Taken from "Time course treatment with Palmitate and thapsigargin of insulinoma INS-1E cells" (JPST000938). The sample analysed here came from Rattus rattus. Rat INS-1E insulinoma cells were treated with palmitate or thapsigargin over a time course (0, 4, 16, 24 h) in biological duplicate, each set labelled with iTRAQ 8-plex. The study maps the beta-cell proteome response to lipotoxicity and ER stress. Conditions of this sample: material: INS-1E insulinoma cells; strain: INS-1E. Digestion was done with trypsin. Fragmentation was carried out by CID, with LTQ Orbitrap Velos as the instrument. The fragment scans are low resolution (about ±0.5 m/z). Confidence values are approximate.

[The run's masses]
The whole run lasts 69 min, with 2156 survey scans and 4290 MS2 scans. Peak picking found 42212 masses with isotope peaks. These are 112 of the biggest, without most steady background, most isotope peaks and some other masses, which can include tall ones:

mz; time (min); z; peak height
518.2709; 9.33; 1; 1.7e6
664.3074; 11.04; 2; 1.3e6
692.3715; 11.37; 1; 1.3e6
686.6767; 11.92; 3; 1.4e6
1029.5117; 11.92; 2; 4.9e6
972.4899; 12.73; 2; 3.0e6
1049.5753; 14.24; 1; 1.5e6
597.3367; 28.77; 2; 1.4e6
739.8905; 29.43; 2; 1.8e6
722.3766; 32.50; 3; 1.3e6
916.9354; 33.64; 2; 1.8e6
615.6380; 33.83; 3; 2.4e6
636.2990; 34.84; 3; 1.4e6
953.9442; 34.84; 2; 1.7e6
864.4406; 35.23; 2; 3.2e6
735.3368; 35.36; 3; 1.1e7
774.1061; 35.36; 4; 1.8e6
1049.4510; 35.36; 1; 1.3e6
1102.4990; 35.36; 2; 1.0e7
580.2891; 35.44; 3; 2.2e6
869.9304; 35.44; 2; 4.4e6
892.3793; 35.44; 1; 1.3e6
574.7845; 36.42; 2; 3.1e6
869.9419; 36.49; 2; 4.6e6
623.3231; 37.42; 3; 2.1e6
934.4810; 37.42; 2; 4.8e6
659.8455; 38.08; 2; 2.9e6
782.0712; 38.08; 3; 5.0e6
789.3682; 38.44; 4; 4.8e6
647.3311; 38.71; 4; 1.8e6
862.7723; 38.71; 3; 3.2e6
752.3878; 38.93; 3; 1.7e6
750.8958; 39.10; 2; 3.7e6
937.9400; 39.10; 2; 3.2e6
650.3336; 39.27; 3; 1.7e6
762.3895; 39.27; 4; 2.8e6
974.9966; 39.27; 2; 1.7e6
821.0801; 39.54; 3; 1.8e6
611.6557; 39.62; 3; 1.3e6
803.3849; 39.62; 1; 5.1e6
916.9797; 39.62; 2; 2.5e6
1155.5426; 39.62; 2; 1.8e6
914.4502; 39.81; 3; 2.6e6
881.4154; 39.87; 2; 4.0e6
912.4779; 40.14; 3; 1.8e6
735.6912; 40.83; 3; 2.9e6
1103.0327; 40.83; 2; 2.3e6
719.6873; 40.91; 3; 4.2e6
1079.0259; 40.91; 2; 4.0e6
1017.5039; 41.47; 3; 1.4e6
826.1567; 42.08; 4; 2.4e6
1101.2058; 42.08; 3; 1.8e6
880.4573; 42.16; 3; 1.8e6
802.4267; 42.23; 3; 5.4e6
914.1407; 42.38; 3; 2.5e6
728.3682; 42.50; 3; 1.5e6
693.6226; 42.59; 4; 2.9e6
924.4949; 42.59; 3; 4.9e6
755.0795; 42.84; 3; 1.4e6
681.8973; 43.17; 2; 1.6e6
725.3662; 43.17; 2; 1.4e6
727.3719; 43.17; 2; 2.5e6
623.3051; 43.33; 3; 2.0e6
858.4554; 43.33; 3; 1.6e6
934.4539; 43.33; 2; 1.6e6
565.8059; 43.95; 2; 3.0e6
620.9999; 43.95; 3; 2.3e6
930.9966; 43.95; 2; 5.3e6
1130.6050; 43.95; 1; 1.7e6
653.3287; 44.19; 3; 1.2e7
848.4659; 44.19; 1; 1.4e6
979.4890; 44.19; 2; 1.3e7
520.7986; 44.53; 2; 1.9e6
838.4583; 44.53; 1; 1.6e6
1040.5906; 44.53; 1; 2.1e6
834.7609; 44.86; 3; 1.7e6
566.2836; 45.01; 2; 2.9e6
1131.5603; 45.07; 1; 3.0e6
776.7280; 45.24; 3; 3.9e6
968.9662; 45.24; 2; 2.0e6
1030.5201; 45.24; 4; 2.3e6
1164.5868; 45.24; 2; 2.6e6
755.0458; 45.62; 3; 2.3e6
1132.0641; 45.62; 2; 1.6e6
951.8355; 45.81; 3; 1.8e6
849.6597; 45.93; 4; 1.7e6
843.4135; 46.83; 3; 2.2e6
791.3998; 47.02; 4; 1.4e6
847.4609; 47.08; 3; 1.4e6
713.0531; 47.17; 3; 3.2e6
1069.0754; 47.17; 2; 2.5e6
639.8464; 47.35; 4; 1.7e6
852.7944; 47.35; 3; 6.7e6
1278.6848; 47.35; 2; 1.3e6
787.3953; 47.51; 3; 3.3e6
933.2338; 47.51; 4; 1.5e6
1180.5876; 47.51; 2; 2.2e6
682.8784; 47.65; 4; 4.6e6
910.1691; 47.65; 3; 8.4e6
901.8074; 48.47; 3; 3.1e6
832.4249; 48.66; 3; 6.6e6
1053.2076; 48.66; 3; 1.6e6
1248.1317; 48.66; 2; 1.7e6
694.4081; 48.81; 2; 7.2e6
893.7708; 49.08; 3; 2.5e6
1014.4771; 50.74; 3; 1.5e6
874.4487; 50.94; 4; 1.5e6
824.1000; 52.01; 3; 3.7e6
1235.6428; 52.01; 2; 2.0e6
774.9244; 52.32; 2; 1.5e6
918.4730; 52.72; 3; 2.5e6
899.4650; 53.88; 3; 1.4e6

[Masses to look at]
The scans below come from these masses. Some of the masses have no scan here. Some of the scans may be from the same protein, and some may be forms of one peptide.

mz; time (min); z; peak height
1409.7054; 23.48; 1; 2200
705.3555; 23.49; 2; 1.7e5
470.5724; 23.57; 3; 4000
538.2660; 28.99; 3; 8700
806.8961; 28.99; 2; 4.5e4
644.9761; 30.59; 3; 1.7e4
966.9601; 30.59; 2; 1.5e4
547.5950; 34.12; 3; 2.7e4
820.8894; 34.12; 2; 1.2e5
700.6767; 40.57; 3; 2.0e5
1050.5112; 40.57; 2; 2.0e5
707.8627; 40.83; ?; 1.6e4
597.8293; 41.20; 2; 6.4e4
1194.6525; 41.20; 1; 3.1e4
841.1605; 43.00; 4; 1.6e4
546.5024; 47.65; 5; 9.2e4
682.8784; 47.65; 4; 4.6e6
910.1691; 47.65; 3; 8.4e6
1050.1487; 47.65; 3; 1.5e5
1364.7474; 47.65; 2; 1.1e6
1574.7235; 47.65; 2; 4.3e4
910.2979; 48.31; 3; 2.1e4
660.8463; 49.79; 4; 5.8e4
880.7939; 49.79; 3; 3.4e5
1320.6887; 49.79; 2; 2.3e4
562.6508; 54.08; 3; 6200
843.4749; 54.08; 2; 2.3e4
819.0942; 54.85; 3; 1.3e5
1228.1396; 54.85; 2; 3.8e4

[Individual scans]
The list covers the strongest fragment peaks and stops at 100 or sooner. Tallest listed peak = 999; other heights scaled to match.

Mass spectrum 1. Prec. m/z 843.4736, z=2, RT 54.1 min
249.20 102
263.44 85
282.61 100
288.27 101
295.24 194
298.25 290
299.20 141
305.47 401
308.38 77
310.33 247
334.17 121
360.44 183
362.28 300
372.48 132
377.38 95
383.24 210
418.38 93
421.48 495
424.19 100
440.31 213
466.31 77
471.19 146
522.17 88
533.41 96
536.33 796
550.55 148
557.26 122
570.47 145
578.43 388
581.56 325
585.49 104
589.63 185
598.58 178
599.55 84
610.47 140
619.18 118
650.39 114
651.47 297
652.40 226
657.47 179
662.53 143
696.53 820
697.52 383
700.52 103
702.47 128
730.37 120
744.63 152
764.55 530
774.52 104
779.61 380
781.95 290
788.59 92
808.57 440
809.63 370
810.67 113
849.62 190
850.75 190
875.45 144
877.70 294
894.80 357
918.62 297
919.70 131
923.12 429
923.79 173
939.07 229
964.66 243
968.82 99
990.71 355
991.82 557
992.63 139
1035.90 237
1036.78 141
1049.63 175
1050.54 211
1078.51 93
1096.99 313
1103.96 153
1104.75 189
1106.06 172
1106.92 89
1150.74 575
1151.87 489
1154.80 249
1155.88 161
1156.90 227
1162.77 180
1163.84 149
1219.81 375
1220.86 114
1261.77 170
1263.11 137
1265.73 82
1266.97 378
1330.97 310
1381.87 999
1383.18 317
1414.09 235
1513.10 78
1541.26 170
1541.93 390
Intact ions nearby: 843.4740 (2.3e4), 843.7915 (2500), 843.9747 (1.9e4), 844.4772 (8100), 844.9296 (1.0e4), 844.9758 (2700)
Assignments: 696.53 b3 | 536.33 y4 | 1150.74 b7 | 764.55 y6 | 421.48 y3 | 1151.87 b7 isotope | 697.52 b3 isotope | 990.71 y8 | 581.56 b2 | 651.47 y5 | 877.70 y7 | 1035.90 b6 | 1036.78 b6 isotope | 1265.73 b8
Possible sequences: {"[+304.2054]-YLDLILN[+0.9840]DFVR": "98%"}
Protein: Lysine--tRNA ligase (Kars1, Q5XIM7, Rattus norvegicus)

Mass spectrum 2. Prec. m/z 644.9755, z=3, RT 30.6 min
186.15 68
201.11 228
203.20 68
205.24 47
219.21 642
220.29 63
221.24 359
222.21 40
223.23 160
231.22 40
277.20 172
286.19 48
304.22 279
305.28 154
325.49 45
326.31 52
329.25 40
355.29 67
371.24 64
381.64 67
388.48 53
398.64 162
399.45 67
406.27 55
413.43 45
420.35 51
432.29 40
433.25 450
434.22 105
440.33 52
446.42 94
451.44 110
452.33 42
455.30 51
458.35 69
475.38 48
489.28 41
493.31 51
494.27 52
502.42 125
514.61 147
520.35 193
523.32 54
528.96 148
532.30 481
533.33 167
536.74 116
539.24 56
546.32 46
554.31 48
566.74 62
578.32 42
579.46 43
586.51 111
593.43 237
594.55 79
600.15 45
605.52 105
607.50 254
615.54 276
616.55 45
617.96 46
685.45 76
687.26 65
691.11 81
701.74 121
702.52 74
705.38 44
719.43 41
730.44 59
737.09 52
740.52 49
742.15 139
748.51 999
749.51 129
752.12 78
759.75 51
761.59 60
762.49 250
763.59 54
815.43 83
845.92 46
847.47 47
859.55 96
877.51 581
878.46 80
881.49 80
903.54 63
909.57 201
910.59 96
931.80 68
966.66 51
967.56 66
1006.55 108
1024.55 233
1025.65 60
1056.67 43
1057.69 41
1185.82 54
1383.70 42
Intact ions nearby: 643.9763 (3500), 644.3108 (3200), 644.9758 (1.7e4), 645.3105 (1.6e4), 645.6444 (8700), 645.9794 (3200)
Assignments: 748.51 y6 | 877.51 y7 | 532.30 y4 | 433.25 y3 | 304.22 y2 | 607.50 y12^3 | 762.49 b4 | 593.43 b7^2 | 1024.55 y8 | 201.11 b2 | 909.57 b5 | 533.33 y4 isotope | 528.96 b6^2 | 742.15 b10-H2O^2 | 749.51 y6 isotope | 701.74 b9^2 | 586.51 y9^2 | 434.22 y3 isotope | 605.52 a3 | 815.43 b11^2 | 881.49 a5 | 878.46 y7 isotope | 1025.65 y8 isotope | 763.59 b4 isotope | 455.30 b5^2 | 286.19 y2-H2O | 1056.67 b6 | 1383.70 b9-H2O
Possible sequences: {"[+42.0106]-ASK[+304.2054]EM[+15.9949]FEDTVEER": "99%"}
Protein: Histone-binding protein RBBP7 (Rbbp7, Q71UF4, Rattus norvegicus)

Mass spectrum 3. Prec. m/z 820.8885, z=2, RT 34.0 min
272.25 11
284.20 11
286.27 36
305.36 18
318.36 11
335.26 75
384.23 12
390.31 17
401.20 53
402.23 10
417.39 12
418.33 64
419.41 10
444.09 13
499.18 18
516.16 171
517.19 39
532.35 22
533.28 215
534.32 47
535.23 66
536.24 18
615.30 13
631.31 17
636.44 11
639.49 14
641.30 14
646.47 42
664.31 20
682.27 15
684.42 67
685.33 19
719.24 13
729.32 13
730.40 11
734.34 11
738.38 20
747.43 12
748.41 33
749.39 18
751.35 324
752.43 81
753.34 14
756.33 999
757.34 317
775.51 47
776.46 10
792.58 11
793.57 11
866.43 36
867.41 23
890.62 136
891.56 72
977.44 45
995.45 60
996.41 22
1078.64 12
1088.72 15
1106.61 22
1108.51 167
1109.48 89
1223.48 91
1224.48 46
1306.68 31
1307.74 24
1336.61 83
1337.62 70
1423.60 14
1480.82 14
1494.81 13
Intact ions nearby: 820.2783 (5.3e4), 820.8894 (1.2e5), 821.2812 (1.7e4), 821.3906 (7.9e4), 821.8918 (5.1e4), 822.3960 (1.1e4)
Assignments: 751.35 y6 | 533.28 b2 | 1108.51 y9 | 890.62 b5 | 1223.48 y10 | 1109.48 y9 isotope | 752.43 y6 isotope | 335.26 y2 | 891.56 b5 isotope | 535.23 y4 | 418.33 b1 | 995.45 y8 | 534.32 b2 isotope | 775.51 b4 | 1224.48 y10 isotope | 646.47 b3 | 866.43 y7 | 1306.68 b9 | 1307.74 b9 isotope | 867.41 y7 isotope | 1106.61 b7 | 996.41 y8 isotope | 664.31 y5 | 536.24 y4 isotope | 776.46 b4 isotope | 419.41 b1 isotope
Possible sequences: {"[+304.2054]-LDIEDSEAEC[+57.0215]R": "99%"}
Protein: Microtubule-actin cross-linking factor 1 (Macf1, D3ZHV2, Rattus norvegicus)

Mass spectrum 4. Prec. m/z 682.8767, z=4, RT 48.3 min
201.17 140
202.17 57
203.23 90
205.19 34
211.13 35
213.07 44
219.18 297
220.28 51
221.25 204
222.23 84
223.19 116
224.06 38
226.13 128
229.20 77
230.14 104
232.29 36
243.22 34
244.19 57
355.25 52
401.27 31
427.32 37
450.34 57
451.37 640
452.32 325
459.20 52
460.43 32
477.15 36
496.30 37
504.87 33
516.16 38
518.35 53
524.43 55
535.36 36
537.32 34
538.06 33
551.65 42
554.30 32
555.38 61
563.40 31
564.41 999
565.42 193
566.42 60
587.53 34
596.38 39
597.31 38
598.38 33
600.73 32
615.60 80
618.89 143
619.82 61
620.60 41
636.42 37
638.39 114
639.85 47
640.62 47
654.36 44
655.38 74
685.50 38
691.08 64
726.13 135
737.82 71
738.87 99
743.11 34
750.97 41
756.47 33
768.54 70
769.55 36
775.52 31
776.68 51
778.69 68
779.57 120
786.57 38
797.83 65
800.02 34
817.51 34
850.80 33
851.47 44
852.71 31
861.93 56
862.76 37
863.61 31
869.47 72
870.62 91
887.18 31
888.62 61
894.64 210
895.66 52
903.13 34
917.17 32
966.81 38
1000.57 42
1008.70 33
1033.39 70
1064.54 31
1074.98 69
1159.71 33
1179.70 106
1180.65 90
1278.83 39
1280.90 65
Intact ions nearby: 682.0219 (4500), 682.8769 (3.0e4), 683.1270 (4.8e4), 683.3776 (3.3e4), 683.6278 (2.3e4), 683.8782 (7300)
Assignments: 564.41 y2 | 451.37 y1 | 894.64 b5 | 618.89 y9^2 | 726.13 y11^2 | 779.57 b4 | 1179.70 b8 | 1180.65 b8 isotope | 778.69 y4 | 888.62 y6-H2O | 895.66 b5 isotope | 775.52 y12^2 | 1064.54 b7
Possible sequences: {"[+304.2054]-M[+15.9949]LVDDIGDVTITNDGATILK[+304.2054]": "99%"}
Protein: T-complex protein 1 subunit alpha (Tcp1, P28480, Rattus norvegicus)

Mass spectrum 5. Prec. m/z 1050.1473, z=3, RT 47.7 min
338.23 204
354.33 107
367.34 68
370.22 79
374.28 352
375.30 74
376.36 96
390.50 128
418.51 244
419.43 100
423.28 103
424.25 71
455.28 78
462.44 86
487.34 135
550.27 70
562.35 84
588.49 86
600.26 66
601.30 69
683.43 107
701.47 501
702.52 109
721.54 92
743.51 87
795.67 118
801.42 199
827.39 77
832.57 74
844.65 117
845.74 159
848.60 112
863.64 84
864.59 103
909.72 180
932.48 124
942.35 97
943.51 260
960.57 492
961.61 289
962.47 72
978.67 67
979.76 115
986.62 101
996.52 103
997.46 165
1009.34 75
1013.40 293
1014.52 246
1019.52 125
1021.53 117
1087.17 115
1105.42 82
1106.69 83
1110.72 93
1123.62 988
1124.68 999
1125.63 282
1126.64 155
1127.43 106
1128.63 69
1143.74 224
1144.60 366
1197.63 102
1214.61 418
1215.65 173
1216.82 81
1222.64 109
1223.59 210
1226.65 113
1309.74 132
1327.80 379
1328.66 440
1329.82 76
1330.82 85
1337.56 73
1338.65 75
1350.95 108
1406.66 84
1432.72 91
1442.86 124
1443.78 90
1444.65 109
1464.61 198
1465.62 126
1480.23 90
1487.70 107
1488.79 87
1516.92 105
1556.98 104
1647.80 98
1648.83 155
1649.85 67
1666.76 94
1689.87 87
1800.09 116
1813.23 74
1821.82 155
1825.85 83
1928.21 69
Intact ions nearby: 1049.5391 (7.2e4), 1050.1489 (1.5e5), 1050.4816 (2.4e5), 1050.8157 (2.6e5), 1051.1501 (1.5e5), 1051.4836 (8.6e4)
Assignments: 1123.62 y8 | 701.47 y5 | 960.57 y7 | 1214.61 b8 | 1327.80 b9 | 961.61 y7 isotope | 943.51 y7-NH3 | 1143.74 b7 | 338.23 y2 | 1464.61 y11 | 909.72 b5 | 1215.65 b8 isotope | 1821.82 y14 | 1309.74 b9-H2O | 1465.62 y11 isotope | 1442.86 b10 | 702.52 y5 isotope | 1222.64 y9 | 1350.95 y10 | 683.43 y5-H2O | 1487.70 b22^2 | 1556.98 b11 | 996.52 b6 | 1443.78 b10 isotope | 562.35 y8^2 | 455.28 b5^2 | 550.27 a2 | 978.67 b6-H2O | 600.26 y4
Possible sequences: {"[+304.2054]-C[+57.0215]ISDESFALDNQNQVYC[+57.0215]VTDFYR": "99%"}
Protein: Filamin binding LIM protein 1 (Fblim1, A0ABK0LP70, Rattus norvegicus)

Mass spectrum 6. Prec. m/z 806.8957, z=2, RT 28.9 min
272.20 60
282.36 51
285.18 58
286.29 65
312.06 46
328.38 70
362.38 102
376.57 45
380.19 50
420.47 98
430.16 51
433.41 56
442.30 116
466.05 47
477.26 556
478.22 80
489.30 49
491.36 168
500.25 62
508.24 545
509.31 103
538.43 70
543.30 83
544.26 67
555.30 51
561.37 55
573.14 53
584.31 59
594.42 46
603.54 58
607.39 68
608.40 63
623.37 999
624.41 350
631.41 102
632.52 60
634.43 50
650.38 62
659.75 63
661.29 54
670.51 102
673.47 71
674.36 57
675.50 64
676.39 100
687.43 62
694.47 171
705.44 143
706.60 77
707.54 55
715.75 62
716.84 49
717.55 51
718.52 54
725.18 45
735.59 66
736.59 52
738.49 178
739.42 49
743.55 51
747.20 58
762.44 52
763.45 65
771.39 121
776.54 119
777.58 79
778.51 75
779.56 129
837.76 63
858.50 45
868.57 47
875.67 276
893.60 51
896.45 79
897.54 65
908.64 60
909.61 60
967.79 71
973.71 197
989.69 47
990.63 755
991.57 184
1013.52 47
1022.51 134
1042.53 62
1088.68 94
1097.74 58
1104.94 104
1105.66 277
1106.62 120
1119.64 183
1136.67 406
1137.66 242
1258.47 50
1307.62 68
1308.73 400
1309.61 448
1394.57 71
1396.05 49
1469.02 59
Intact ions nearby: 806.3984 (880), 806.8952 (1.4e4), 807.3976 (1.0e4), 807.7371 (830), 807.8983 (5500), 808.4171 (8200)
Assignments: 623.37 y5 | 990.63 b7 | 477.26 b2 | 508.24 y4 | 1136.67 y10 | 624.41 y5 isotope | 1105.66 b8 | 875.67 b6 | 1137.66 y10 isotope | 991.57 b7 isotope | 1119.64 y10-NH3 | 738.49 y6 | 491.36 y4-NH3 | 705.44 b4 | 1022.51 y9 | 1106.62 b8 isotope | 776.54 b5 | 509.31 y4 isotope | 362.38 b1 | 631.41 b9^2 | 1088.68 b8-NH3 | 478.22 b2 isotope | 706.60 b4 isotope | 687.43 b4-H2O | 908.64 y8 | 739.42 y6 isotope | 858.50 b6-NH3
Possible sequences: {"[+304.2054]-GDNNAVDDRGLY": "99%"}
Protein: Signal peptidase complex catalytic subunit SEC11A (Sec11a, P42667, Rattus norvegicus)

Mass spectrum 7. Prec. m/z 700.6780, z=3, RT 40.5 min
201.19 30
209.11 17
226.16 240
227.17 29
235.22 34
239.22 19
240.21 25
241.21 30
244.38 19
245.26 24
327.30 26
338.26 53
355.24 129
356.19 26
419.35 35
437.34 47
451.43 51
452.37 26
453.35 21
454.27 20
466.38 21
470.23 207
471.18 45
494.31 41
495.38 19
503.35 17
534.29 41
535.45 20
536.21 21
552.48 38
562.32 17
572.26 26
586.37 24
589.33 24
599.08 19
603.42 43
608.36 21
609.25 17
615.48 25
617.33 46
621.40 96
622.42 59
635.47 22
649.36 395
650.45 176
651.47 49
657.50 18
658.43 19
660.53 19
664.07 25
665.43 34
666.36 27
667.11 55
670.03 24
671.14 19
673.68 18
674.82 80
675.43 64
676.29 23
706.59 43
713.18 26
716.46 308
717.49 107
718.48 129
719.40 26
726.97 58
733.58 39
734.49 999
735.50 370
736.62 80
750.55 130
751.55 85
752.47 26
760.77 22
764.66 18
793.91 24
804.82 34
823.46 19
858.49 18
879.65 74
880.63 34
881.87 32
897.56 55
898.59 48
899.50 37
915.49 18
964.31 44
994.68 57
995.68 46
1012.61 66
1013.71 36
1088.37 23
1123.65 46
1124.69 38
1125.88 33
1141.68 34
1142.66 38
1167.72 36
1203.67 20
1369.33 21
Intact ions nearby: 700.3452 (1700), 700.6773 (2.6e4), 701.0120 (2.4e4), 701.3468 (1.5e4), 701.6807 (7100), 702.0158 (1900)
Assignments: 734.49 b4 | 649.36 y5 | 735.50 b4 isotope | 716.46 b4-H2O | 650.45 y5 isotope | 750.55 y6 | 621.40 b3 | 1012.61 y8 | 897.56 y7 | 338.26 y2 | 437.34 y3 | 603.42 b3-H2O | 552.48 y4 | 1013.71 y8 isotope | 1141.68 y9 | 635.47 y10^2 | 1203.67 b8
Possible sequences: {"[+304.2054]-NDSIPQEDFTPDVYR": "99%"}
Protein: 1-phosphatidylinositol 4,5-bisphosphate phosphodiesterase beta-1 (Plcb1, P10687, Rattus norvegicus)

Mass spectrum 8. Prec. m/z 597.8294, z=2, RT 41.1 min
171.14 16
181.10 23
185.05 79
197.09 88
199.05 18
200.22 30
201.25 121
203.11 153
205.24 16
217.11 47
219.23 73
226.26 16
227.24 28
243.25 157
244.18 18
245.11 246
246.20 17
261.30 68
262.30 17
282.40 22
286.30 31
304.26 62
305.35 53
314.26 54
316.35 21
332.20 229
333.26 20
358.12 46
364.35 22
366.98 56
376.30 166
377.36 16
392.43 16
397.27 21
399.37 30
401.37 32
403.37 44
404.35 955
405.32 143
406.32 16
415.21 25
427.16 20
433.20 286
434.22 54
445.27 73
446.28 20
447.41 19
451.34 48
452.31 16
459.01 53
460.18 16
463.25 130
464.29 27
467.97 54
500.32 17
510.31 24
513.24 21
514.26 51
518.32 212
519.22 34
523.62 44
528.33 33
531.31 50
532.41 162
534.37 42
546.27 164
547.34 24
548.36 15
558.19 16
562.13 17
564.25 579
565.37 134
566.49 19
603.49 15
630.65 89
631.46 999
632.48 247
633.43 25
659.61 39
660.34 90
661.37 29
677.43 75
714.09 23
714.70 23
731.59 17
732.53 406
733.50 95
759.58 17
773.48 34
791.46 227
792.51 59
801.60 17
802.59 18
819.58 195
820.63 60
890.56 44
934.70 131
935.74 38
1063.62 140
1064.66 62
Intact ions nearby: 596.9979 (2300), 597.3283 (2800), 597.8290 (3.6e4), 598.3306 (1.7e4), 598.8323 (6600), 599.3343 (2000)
Assignments: 631.46 b3 | 404.35 b1 | 564.25 y5 | 732.53 b4 | 632.48 b3 isotope | 791.46 y7 | 518.32 b2 | 819.58 b5 | 376.30 y3 or a1 | 546.27 y5-H2O | 243.25 y2-H2O | 405.32 b1 isotope | 1063.62 b7 | 565.37 y5 isotope | 934.70 b6 | 463.25 y4 | 733.50 b4 isotope | 677.43 y6 | 445.27 y4-H2O | 261.30 y2 | 1064.66 b7 isotope | 820.63 b5 isotope | 792.51 y7 isotope | 935.74 b6 isotope | 519.22 b2 isotope | 773.48 y7-H2O | 464.29 y4 isotope | 547.34 y5-H2O isotope | 446.28 y4-H2O isotope
Possible sequences: {"[+304.2054]-VNITSDEL": "99%"}
Protein: Multiple inositol polyphosphate phosphatase 1 (Minpp1, O35217, Rattus norvegicus)

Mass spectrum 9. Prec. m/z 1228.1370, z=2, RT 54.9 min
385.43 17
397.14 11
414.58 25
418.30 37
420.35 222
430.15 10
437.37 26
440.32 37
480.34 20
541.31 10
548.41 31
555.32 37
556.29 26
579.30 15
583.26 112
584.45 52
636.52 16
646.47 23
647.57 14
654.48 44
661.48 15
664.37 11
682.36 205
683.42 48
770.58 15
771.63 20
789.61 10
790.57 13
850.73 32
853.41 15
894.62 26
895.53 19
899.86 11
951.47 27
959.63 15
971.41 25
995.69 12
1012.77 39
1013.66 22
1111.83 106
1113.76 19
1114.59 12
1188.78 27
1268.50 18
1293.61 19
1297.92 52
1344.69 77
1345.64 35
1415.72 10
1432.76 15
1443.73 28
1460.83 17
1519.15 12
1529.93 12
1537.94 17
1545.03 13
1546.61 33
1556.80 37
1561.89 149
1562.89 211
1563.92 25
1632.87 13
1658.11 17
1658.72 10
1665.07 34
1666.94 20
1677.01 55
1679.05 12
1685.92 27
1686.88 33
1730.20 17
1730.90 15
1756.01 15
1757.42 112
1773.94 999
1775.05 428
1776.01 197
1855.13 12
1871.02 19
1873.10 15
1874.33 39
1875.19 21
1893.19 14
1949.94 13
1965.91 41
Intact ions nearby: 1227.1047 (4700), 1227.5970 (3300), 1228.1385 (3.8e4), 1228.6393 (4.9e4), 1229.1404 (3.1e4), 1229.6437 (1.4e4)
Assignments: 1773.94 y16 | 1775.05 y16 isotope | 420.35 b1 | 682.36 b3 | 1561.89 y14 | 583.26 b2 | 1111.83 y10 | 1344.69 b9 | 1677.01 y15 | 1297.92 y12 | 584.45 b2 isotope | 683.42 b3 isotope | 654.48 a3 | 1012.77 y9 | 555.32 a2 | 1556.80 b11 | 1345.64 b9 isotope | 1686.88 b12 isotope | 1685.92 b12 | 894.62 b5 | 1013.66 y9 isotope
Possible sequences: {"[+304.2054]-DYVPDTYADVIEALSNPIR": "99%"}
Protein: 1-phosphatidylinositol 4,5-bisphosphate phosphodiesterase beta-1 (Plcb1, P10687, Rattus norvegicus)

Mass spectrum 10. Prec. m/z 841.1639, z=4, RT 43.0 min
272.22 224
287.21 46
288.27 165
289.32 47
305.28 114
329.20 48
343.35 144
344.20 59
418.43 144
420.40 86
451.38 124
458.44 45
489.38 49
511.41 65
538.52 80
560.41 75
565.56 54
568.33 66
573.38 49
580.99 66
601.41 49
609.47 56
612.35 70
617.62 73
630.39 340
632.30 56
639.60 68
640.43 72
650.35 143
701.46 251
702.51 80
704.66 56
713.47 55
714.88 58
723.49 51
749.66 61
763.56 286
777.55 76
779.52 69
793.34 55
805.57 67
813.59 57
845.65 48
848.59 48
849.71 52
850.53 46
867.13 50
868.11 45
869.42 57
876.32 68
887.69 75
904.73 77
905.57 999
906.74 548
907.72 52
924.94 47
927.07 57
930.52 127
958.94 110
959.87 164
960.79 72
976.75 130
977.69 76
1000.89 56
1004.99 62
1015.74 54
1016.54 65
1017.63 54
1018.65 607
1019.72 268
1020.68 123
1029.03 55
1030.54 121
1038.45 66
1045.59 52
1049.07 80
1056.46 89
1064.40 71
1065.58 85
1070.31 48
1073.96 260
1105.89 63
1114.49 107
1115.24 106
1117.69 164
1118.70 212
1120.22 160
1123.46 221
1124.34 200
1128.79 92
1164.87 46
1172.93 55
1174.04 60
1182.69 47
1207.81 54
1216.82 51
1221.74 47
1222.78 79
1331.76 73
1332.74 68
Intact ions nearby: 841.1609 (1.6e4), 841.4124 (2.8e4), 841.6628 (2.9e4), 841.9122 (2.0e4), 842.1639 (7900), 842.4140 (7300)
Assignments: 905.57 b6 or y9 | 1018.65 b7 | 630.39 y6 | 763.56 b4 | 1019.72 b7 isotope | 1073.96 y18^2 | 701.46 y7 | 272.22 y2 | 1123.46 y19^2 | 1117.69 b8 | 343.35 y3 | 650.35 b3 | 930.52 y15^2 | 958.94 y16^2 | 420.40 b1 | 702.51 y7 isotope | 1331.76 b10 | 612.35 y6-H2O | 1332.74 b10 isotope | 1216.82 b9 | 573.38 y5 | 848.59 y8 | 458.44 y4
Possible sequences: {"[+304.2054]-DDDIAALVVDNGSGM[+15.9949]C[+57.0215]K[+304.2054]AGFAGDDAPR": "99%"}
Protein: Actin, cytoplasmic 1 (Actb, P60711, Rattus norvegicus)

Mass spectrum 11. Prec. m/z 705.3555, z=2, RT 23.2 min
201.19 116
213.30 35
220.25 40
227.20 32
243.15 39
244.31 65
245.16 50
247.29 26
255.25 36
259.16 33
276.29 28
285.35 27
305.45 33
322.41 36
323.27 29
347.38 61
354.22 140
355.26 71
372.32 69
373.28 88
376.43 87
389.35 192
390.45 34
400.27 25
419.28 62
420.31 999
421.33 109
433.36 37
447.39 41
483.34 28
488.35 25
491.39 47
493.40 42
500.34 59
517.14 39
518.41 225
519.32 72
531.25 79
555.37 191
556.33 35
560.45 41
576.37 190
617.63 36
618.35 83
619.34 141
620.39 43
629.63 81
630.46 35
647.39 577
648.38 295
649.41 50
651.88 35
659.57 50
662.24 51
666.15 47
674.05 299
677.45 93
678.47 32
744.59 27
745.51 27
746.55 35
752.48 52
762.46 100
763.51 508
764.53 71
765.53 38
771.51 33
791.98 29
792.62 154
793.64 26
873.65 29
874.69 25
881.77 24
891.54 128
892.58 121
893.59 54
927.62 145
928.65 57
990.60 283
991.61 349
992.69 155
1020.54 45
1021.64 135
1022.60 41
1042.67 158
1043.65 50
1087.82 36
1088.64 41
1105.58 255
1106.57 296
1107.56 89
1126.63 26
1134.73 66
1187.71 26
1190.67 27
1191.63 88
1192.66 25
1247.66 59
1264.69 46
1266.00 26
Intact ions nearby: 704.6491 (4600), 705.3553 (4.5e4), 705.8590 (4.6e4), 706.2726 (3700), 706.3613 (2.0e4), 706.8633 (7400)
Assignments: 420.31 b1 | 647.39 y5 | 763.51 b4 | 990.60 y8 | 518.41 y4 | 389.35 y3 | 1021.64 b6 | 891.54 y7 | 421.33 b1 isotope | 762.46 y6 | 764.53 b4 isotope | 372.32 y3-NH3 | 1134.73 b7 | 500.34 y4-H2O | 491.39 a2 | 1022.60 b6 isotope | 390.45 y3 isotope | 276.29 y2
Possible sequences: {"[+304.2054]-DVEDEELTR": "99%"}
Protein: RNA-binding protein 45 (Rbm45, Q8CFD1, Rattus norvegicus)

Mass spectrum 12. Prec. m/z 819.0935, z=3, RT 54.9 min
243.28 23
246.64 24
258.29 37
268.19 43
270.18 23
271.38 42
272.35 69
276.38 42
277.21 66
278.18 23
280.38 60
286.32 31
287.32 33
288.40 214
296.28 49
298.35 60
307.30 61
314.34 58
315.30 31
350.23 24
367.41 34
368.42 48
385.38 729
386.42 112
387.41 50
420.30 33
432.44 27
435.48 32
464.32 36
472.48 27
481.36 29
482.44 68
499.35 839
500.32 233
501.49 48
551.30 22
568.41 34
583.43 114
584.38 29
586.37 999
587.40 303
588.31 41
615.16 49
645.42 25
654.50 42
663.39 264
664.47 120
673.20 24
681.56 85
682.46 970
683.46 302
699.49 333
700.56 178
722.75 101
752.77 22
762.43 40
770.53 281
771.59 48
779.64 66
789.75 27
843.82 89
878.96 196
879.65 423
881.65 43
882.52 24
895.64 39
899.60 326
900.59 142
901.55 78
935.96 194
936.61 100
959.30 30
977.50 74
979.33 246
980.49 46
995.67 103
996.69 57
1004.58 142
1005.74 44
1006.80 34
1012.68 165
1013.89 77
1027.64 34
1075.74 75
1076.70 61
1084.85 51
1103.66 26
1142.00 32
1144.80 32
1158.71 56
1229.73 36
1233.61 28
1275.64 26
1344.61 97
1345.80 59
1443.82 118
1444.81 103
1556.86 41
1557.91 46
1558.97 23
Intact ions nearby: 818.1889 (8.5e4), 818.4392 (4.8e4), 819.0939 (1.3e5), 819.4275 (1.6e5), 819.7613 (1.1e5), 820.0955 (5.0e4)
The same neutral mass as scan 9, in a different charge state and at about the same time. The peaks in common include that scan's b1, b2, b3, b9, b11 and y9.
Assignments: 586.37 y5 | 682.46 b3 | 499.35 y4 | 385.38 y3 | 699.49 y6 | 899.60 y8 | 587.40 y5 isotope | 683.46 b3 isotope | 770.53 y7 | 979.33 b15^2 | 500.32 y4 isotope | 288.40 y2 | 935.96 b14^2 | 700.56 y6 isotope | 1012.68 y9 | 900.59 y8 isotope | 1443.82 b10 | 583.43 b2 | 386.42 y3 isotope | 1444.81 b10 isotope | 995.67 b6 or y9-NH3 | 722.75 b10^2 or y13-NH3^2 | 1344.61 b9 | 843.82 b12^2 | 681.56 y6-H2O | 1345.80 b9 isotope | 1158.71 b7 | 771.59 y7 isotope | 1557.91 b11 isotope | 881.65 y8-H2O | 654.50 a3 | 1556.86 b11 | 1229.73 b8 | 568.41 y5-H2O | 420.30 b1 | 584.38 b2 isotope | 481.36 y4-H2O
Possible sequences: {"[+304.2054]-DYVPDTYADVIEALSNPIR": "99%"}
Protein: 1-phosphatidylinositol 4,5-bisphosphate phosphodiesterase beta-1 (Plcb1, P10687, Rattus norvegicus)

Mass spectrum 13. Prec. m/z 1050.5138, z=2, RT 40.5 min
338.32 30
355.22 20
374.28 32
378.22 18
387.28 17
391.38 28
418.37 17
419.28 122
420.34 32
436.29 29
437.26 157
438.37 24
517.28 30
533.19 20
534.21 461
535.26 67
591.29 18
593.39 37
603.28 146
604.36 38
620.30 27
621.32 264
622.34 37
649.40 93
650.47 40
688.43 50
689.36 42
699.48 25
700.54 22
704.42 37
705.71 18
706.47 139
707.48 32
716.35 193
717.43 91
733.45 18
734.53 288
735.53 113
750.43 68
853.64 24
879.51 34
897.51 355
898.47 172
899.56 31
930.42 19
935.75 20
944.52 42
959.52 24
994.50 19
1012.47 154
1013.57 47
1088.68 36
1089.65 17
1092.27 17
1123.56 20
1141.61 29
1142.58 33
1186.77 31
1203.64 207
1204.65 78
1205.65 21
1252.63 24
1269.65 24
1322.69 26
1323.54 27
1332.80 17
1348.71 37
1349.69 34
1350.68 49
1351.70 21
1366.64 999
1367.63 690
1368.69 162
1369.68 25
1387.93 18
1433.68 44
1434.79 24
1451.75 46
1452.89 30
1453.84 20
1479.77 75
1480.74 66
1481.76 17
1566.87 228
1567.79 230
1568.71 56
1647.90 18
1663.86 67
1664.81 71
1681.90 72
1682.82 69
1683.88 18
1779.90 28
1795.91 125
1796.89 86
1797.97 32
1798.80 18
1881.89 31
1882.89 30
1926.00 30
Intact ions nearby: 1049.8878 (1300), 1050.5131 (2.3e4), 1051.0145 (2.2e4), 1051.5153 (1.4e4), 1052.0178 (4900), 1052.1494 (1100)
Same neutral mass as scan 7, in a different charge state and at about the same time. Shared peaks include that scan's b8, y2, y3, y5, y6, y7, y8 and y9.
Assignments: 1366.64 y11 | 1367.63 y11 isotope | 534.21 b2 | 897.51 y7 | 734.53 b4 | 621.32 b3 | 1567.79 y13 isotope | 1566.87 y13 | 1203.64 b8 | 716.35 b4-H2O | 898.47 y7 isotope | 437.26 y3 | 1012.47 y8 | 603.28 b3-H2O | 706.47 a4 | 419.28 b1 | 735.53 b4 isotope | 649.40 y5 | 1204.65 b8 isotope | 1479.77 y12 | 1681.90 y14 | 1682.82 y14 isotope | 750.43 y6 | 1480.74 y12 isotope | 1350.68 b9 | 1013.57 y8 isotope | 1451.75 b10 | 1433.68 b10-H2O | 650.47 y5 isotope | 1348.71 y11-H2O | 593.39 a3 | 622.34 b3 isotope | 1088.68 b7 | 879.51 y7-H2O | 338.32 y2 | 1926.00 b14 | 1452.89 b10 isotope | 517.28 b2-NH3 | 1141.61 y9 | 391.38 a1 | 1322.69 a9 | 959.52 b6 | 1252.63 y10-NH3 | 438.37 y3 isotope | 1269.65 y10 | 1351.70 b9 isotope | 1123.56 y9-H2O | 994.50 y8-H2O | 733.45 y6-NH3 | 1089.65 b7 isotope
Possible sequences: {"[+304.2054]-NDSIPQEDFTPDVYR": "99%"}
Protein: 1-phosphatidylinositol 4,5-bisphosphate phosphodiesterase beta-1 (Plcb1, P10687, Rattus norvegicus)

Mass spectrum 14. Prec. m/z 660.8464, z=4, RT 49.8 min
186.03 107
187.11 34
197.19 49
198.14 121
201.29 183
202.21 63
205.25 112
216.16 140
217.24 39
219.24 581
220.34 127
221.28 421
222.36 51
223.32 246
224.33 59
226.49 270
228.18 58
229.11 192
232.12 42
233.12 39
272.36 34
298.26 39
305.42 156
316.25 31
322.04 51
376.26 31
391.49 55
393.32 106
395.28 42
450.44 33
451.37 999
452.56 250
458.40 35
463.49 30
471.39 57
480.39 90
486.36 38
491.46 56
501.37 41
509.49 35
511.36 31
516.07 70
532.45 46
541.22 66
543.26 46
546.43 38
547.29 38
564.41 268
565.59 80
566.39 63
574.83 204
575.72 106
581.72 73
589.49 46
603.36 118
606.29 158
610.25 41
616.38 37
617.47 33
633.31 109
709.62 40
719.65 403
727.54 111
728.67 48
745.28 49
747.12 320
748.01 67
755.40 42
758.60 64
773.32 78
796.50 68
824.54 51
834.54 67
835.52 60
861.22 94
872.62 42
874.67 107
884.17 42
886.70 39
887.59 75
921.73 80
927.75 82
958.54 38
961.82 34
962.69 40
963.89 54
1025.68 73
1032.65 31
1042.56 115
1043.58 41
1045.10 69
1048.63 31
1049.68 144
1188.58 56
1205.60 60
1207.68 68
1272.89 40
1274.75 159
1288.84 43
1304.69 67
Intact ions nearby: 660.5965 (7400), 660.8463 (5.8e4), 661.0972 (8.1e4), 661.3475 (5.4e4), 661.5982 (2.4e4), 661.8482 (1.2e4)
Assignments: 451.37 y1 | 719.65 b4 | 747.12 y10^2 | 226.49 y1^2 | 564.41 y2 | 452.56 y1 isotope | 574.83 b8^2 | 606.29 b3 | 1049.68 b7 | 603.36 b9^2 | 727.54 y3 | 874.67 y4 | 921.73 b6 | 565.59 y2 isotope | 796.50 y11^2 | 834.54 b5 | 1304.69 b10 | 491.46 b2 | 728.67 y3 isotope
Possible sequences: {"[+304.2054]-GEDLDSQVGVIDFSM[+15.9949]YLK[+304.2054]": "99%"}
Protein: Protein RUFY3 (Rufy3, Q5FVJ0, Rattus norvegicus)

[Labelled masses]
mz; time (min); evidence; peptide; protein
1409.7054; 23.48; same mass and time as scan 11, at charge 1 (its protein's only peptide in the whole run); [+304.2054]-DVEDEELTR; Rbm45 (rests on one peptide)
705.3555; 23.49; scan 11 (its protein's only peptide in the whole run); [+304.2054]-DVEDEELTR; Rbm45 (rests on one peptide)
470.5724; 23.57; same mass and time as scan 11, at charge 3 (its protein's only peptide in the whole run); [+304.2054]-DVEDEELTR; Rbm45 (rests on one peptide)
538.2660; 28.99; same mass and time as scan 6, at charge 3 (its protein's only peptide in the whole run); [+304.2054]-GDNNAVDDRGLY; Sec11a (rests on one peptide)
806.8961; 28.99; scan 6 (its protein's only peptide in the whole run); [+304.2054]-GDNNAVDDRGLY; Sec11a (rests on one peptide)
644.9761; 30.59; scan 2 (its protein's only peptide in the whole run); [+42.0106]-ASK[+304.2054]EM[+15.9949]FEDTVEER; Rbbp7 (rests on one peptide)
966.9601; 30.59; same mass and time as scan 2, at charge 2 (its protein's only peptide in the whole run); [+42.0106]-ASK[+304.2054]EM[+15.9949]FEDTVEER; Rbbp7 (rests on one peptide)
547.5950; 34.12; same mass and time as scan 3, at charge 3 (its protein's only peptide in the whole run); [+304.2054]-LDIEDSEAEC[+57.0215]R; Macf1 (rests on one peptide)
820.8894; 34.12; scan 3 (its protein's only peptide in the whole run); [+304.2054]-LDIEDSEAEC[+57.0215]R; Macf1 (rests on one peptide)
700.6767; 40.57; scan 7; [+304.2054]-NDSIPQEDFTPDVYR; Plcb1
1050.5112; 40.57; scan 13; [+304.2054]-NDSIPQEDFTPDVYR; Plcb1
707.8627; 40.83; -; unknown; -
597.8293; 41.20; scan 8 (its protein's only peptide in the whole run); [+304.2054]-VNITSDEL; Minpp1 (rests on one peptide)
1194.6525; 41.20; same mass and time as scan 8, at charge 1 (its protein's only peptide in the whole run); [+304.2054]-VNITSDEL; Minpp1 (rests on one peptide)
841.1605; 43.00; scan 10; [+304.2054]-DDDIAALVVDNGSGM[+15.9949]C[+57.0215]K[+304.2054]AGFAGDDAPR; Actb
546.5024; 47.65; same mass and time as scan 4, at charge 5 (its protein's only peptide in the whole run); [+304.2054]-M[+15.9949]LVDDIGDVTITNDGATILK[+304.2054]; Tcp1 (rests on one peptide)
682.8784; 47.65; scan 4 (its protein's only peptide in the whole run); [+304.2054]-M[+15.9949]LVDDIGDVTITNDGATILK[+304.2054]; Tcp1 (rests on one peptide)
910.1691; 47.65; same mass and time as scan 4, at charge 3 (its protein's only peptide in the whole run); [+304.2054]-M[+15.9949]LVDDIGDVTITNDGATILK[+304.2054]; Tcp1 (rests on one peptide)
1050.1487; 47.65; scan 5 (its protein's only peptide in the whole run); [+304.2054]-C[+57.0215]ISDESFALDNQNQVYC[+57.0215]VTDFYR; Fblim1 (rests on one peptide)
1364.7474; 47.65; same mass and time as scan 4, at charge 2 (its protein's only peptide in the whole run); [+304.2054]-M[+15.9949]LVDDIGDVTITNDGATILK[+304.2054]; Tcp1 (rests on one peptide)
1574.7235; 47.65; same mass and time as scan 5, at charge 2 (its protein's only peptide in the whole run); [+304.2054]-C[+57.0215]ISDESFALDNQNQVYC[+57.0215]VTDFYR; Fblim1 (rests on one peptide)
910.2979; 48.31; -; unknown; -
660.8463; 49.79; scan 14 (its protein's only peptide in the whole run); [+304.2054]-GEDLDSQVGVIDFSM[+15.9949]YLK[+304.2054]; Rufy3 (rests on one peptide)
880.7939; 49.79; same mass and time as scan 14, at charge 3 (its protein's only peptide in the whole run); [+304.2054]-GEDLDSQVGVIDFSM[+15.9949]YLK[+304.2054]; Rufy3 (rests on one peptide)
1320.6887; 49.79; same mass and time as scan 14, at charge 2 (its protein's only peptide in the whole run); [+304.2054]-GEDLDSQVGVIDFSM[+15.9949]YLK[+304.2054]; Rufy3 (rests on one peptide)
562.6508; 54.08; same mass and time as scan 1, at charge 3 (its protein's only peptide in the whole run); [+304.2054]-YLDLILN[+0.9840]DFVR; Kars1 (rests on one peptide)
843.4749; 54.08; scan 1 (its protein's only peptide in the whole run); [+304.2054]-YLDLILN[+0.9840]DFVR; Kars1 (rests on one peptide)
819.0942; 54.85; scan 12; [+304.2054]-DYVPDTYADVIEALSNPIR; Plcb1
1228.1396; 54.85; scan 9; [+304.2054]-DYVPDTYADVIEALSNPIR; Plcb1

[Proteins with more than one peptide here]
- Scans 7, 9, 12 and 13: 2 peptides of 1-phosphatidylinositol 4,5-bisphosphate phosphodiesterase beta-1 (Plcb1, P10687, Rattus norvegicus). These scans cover residues 199-213 and 797-815 of its 1216 residues.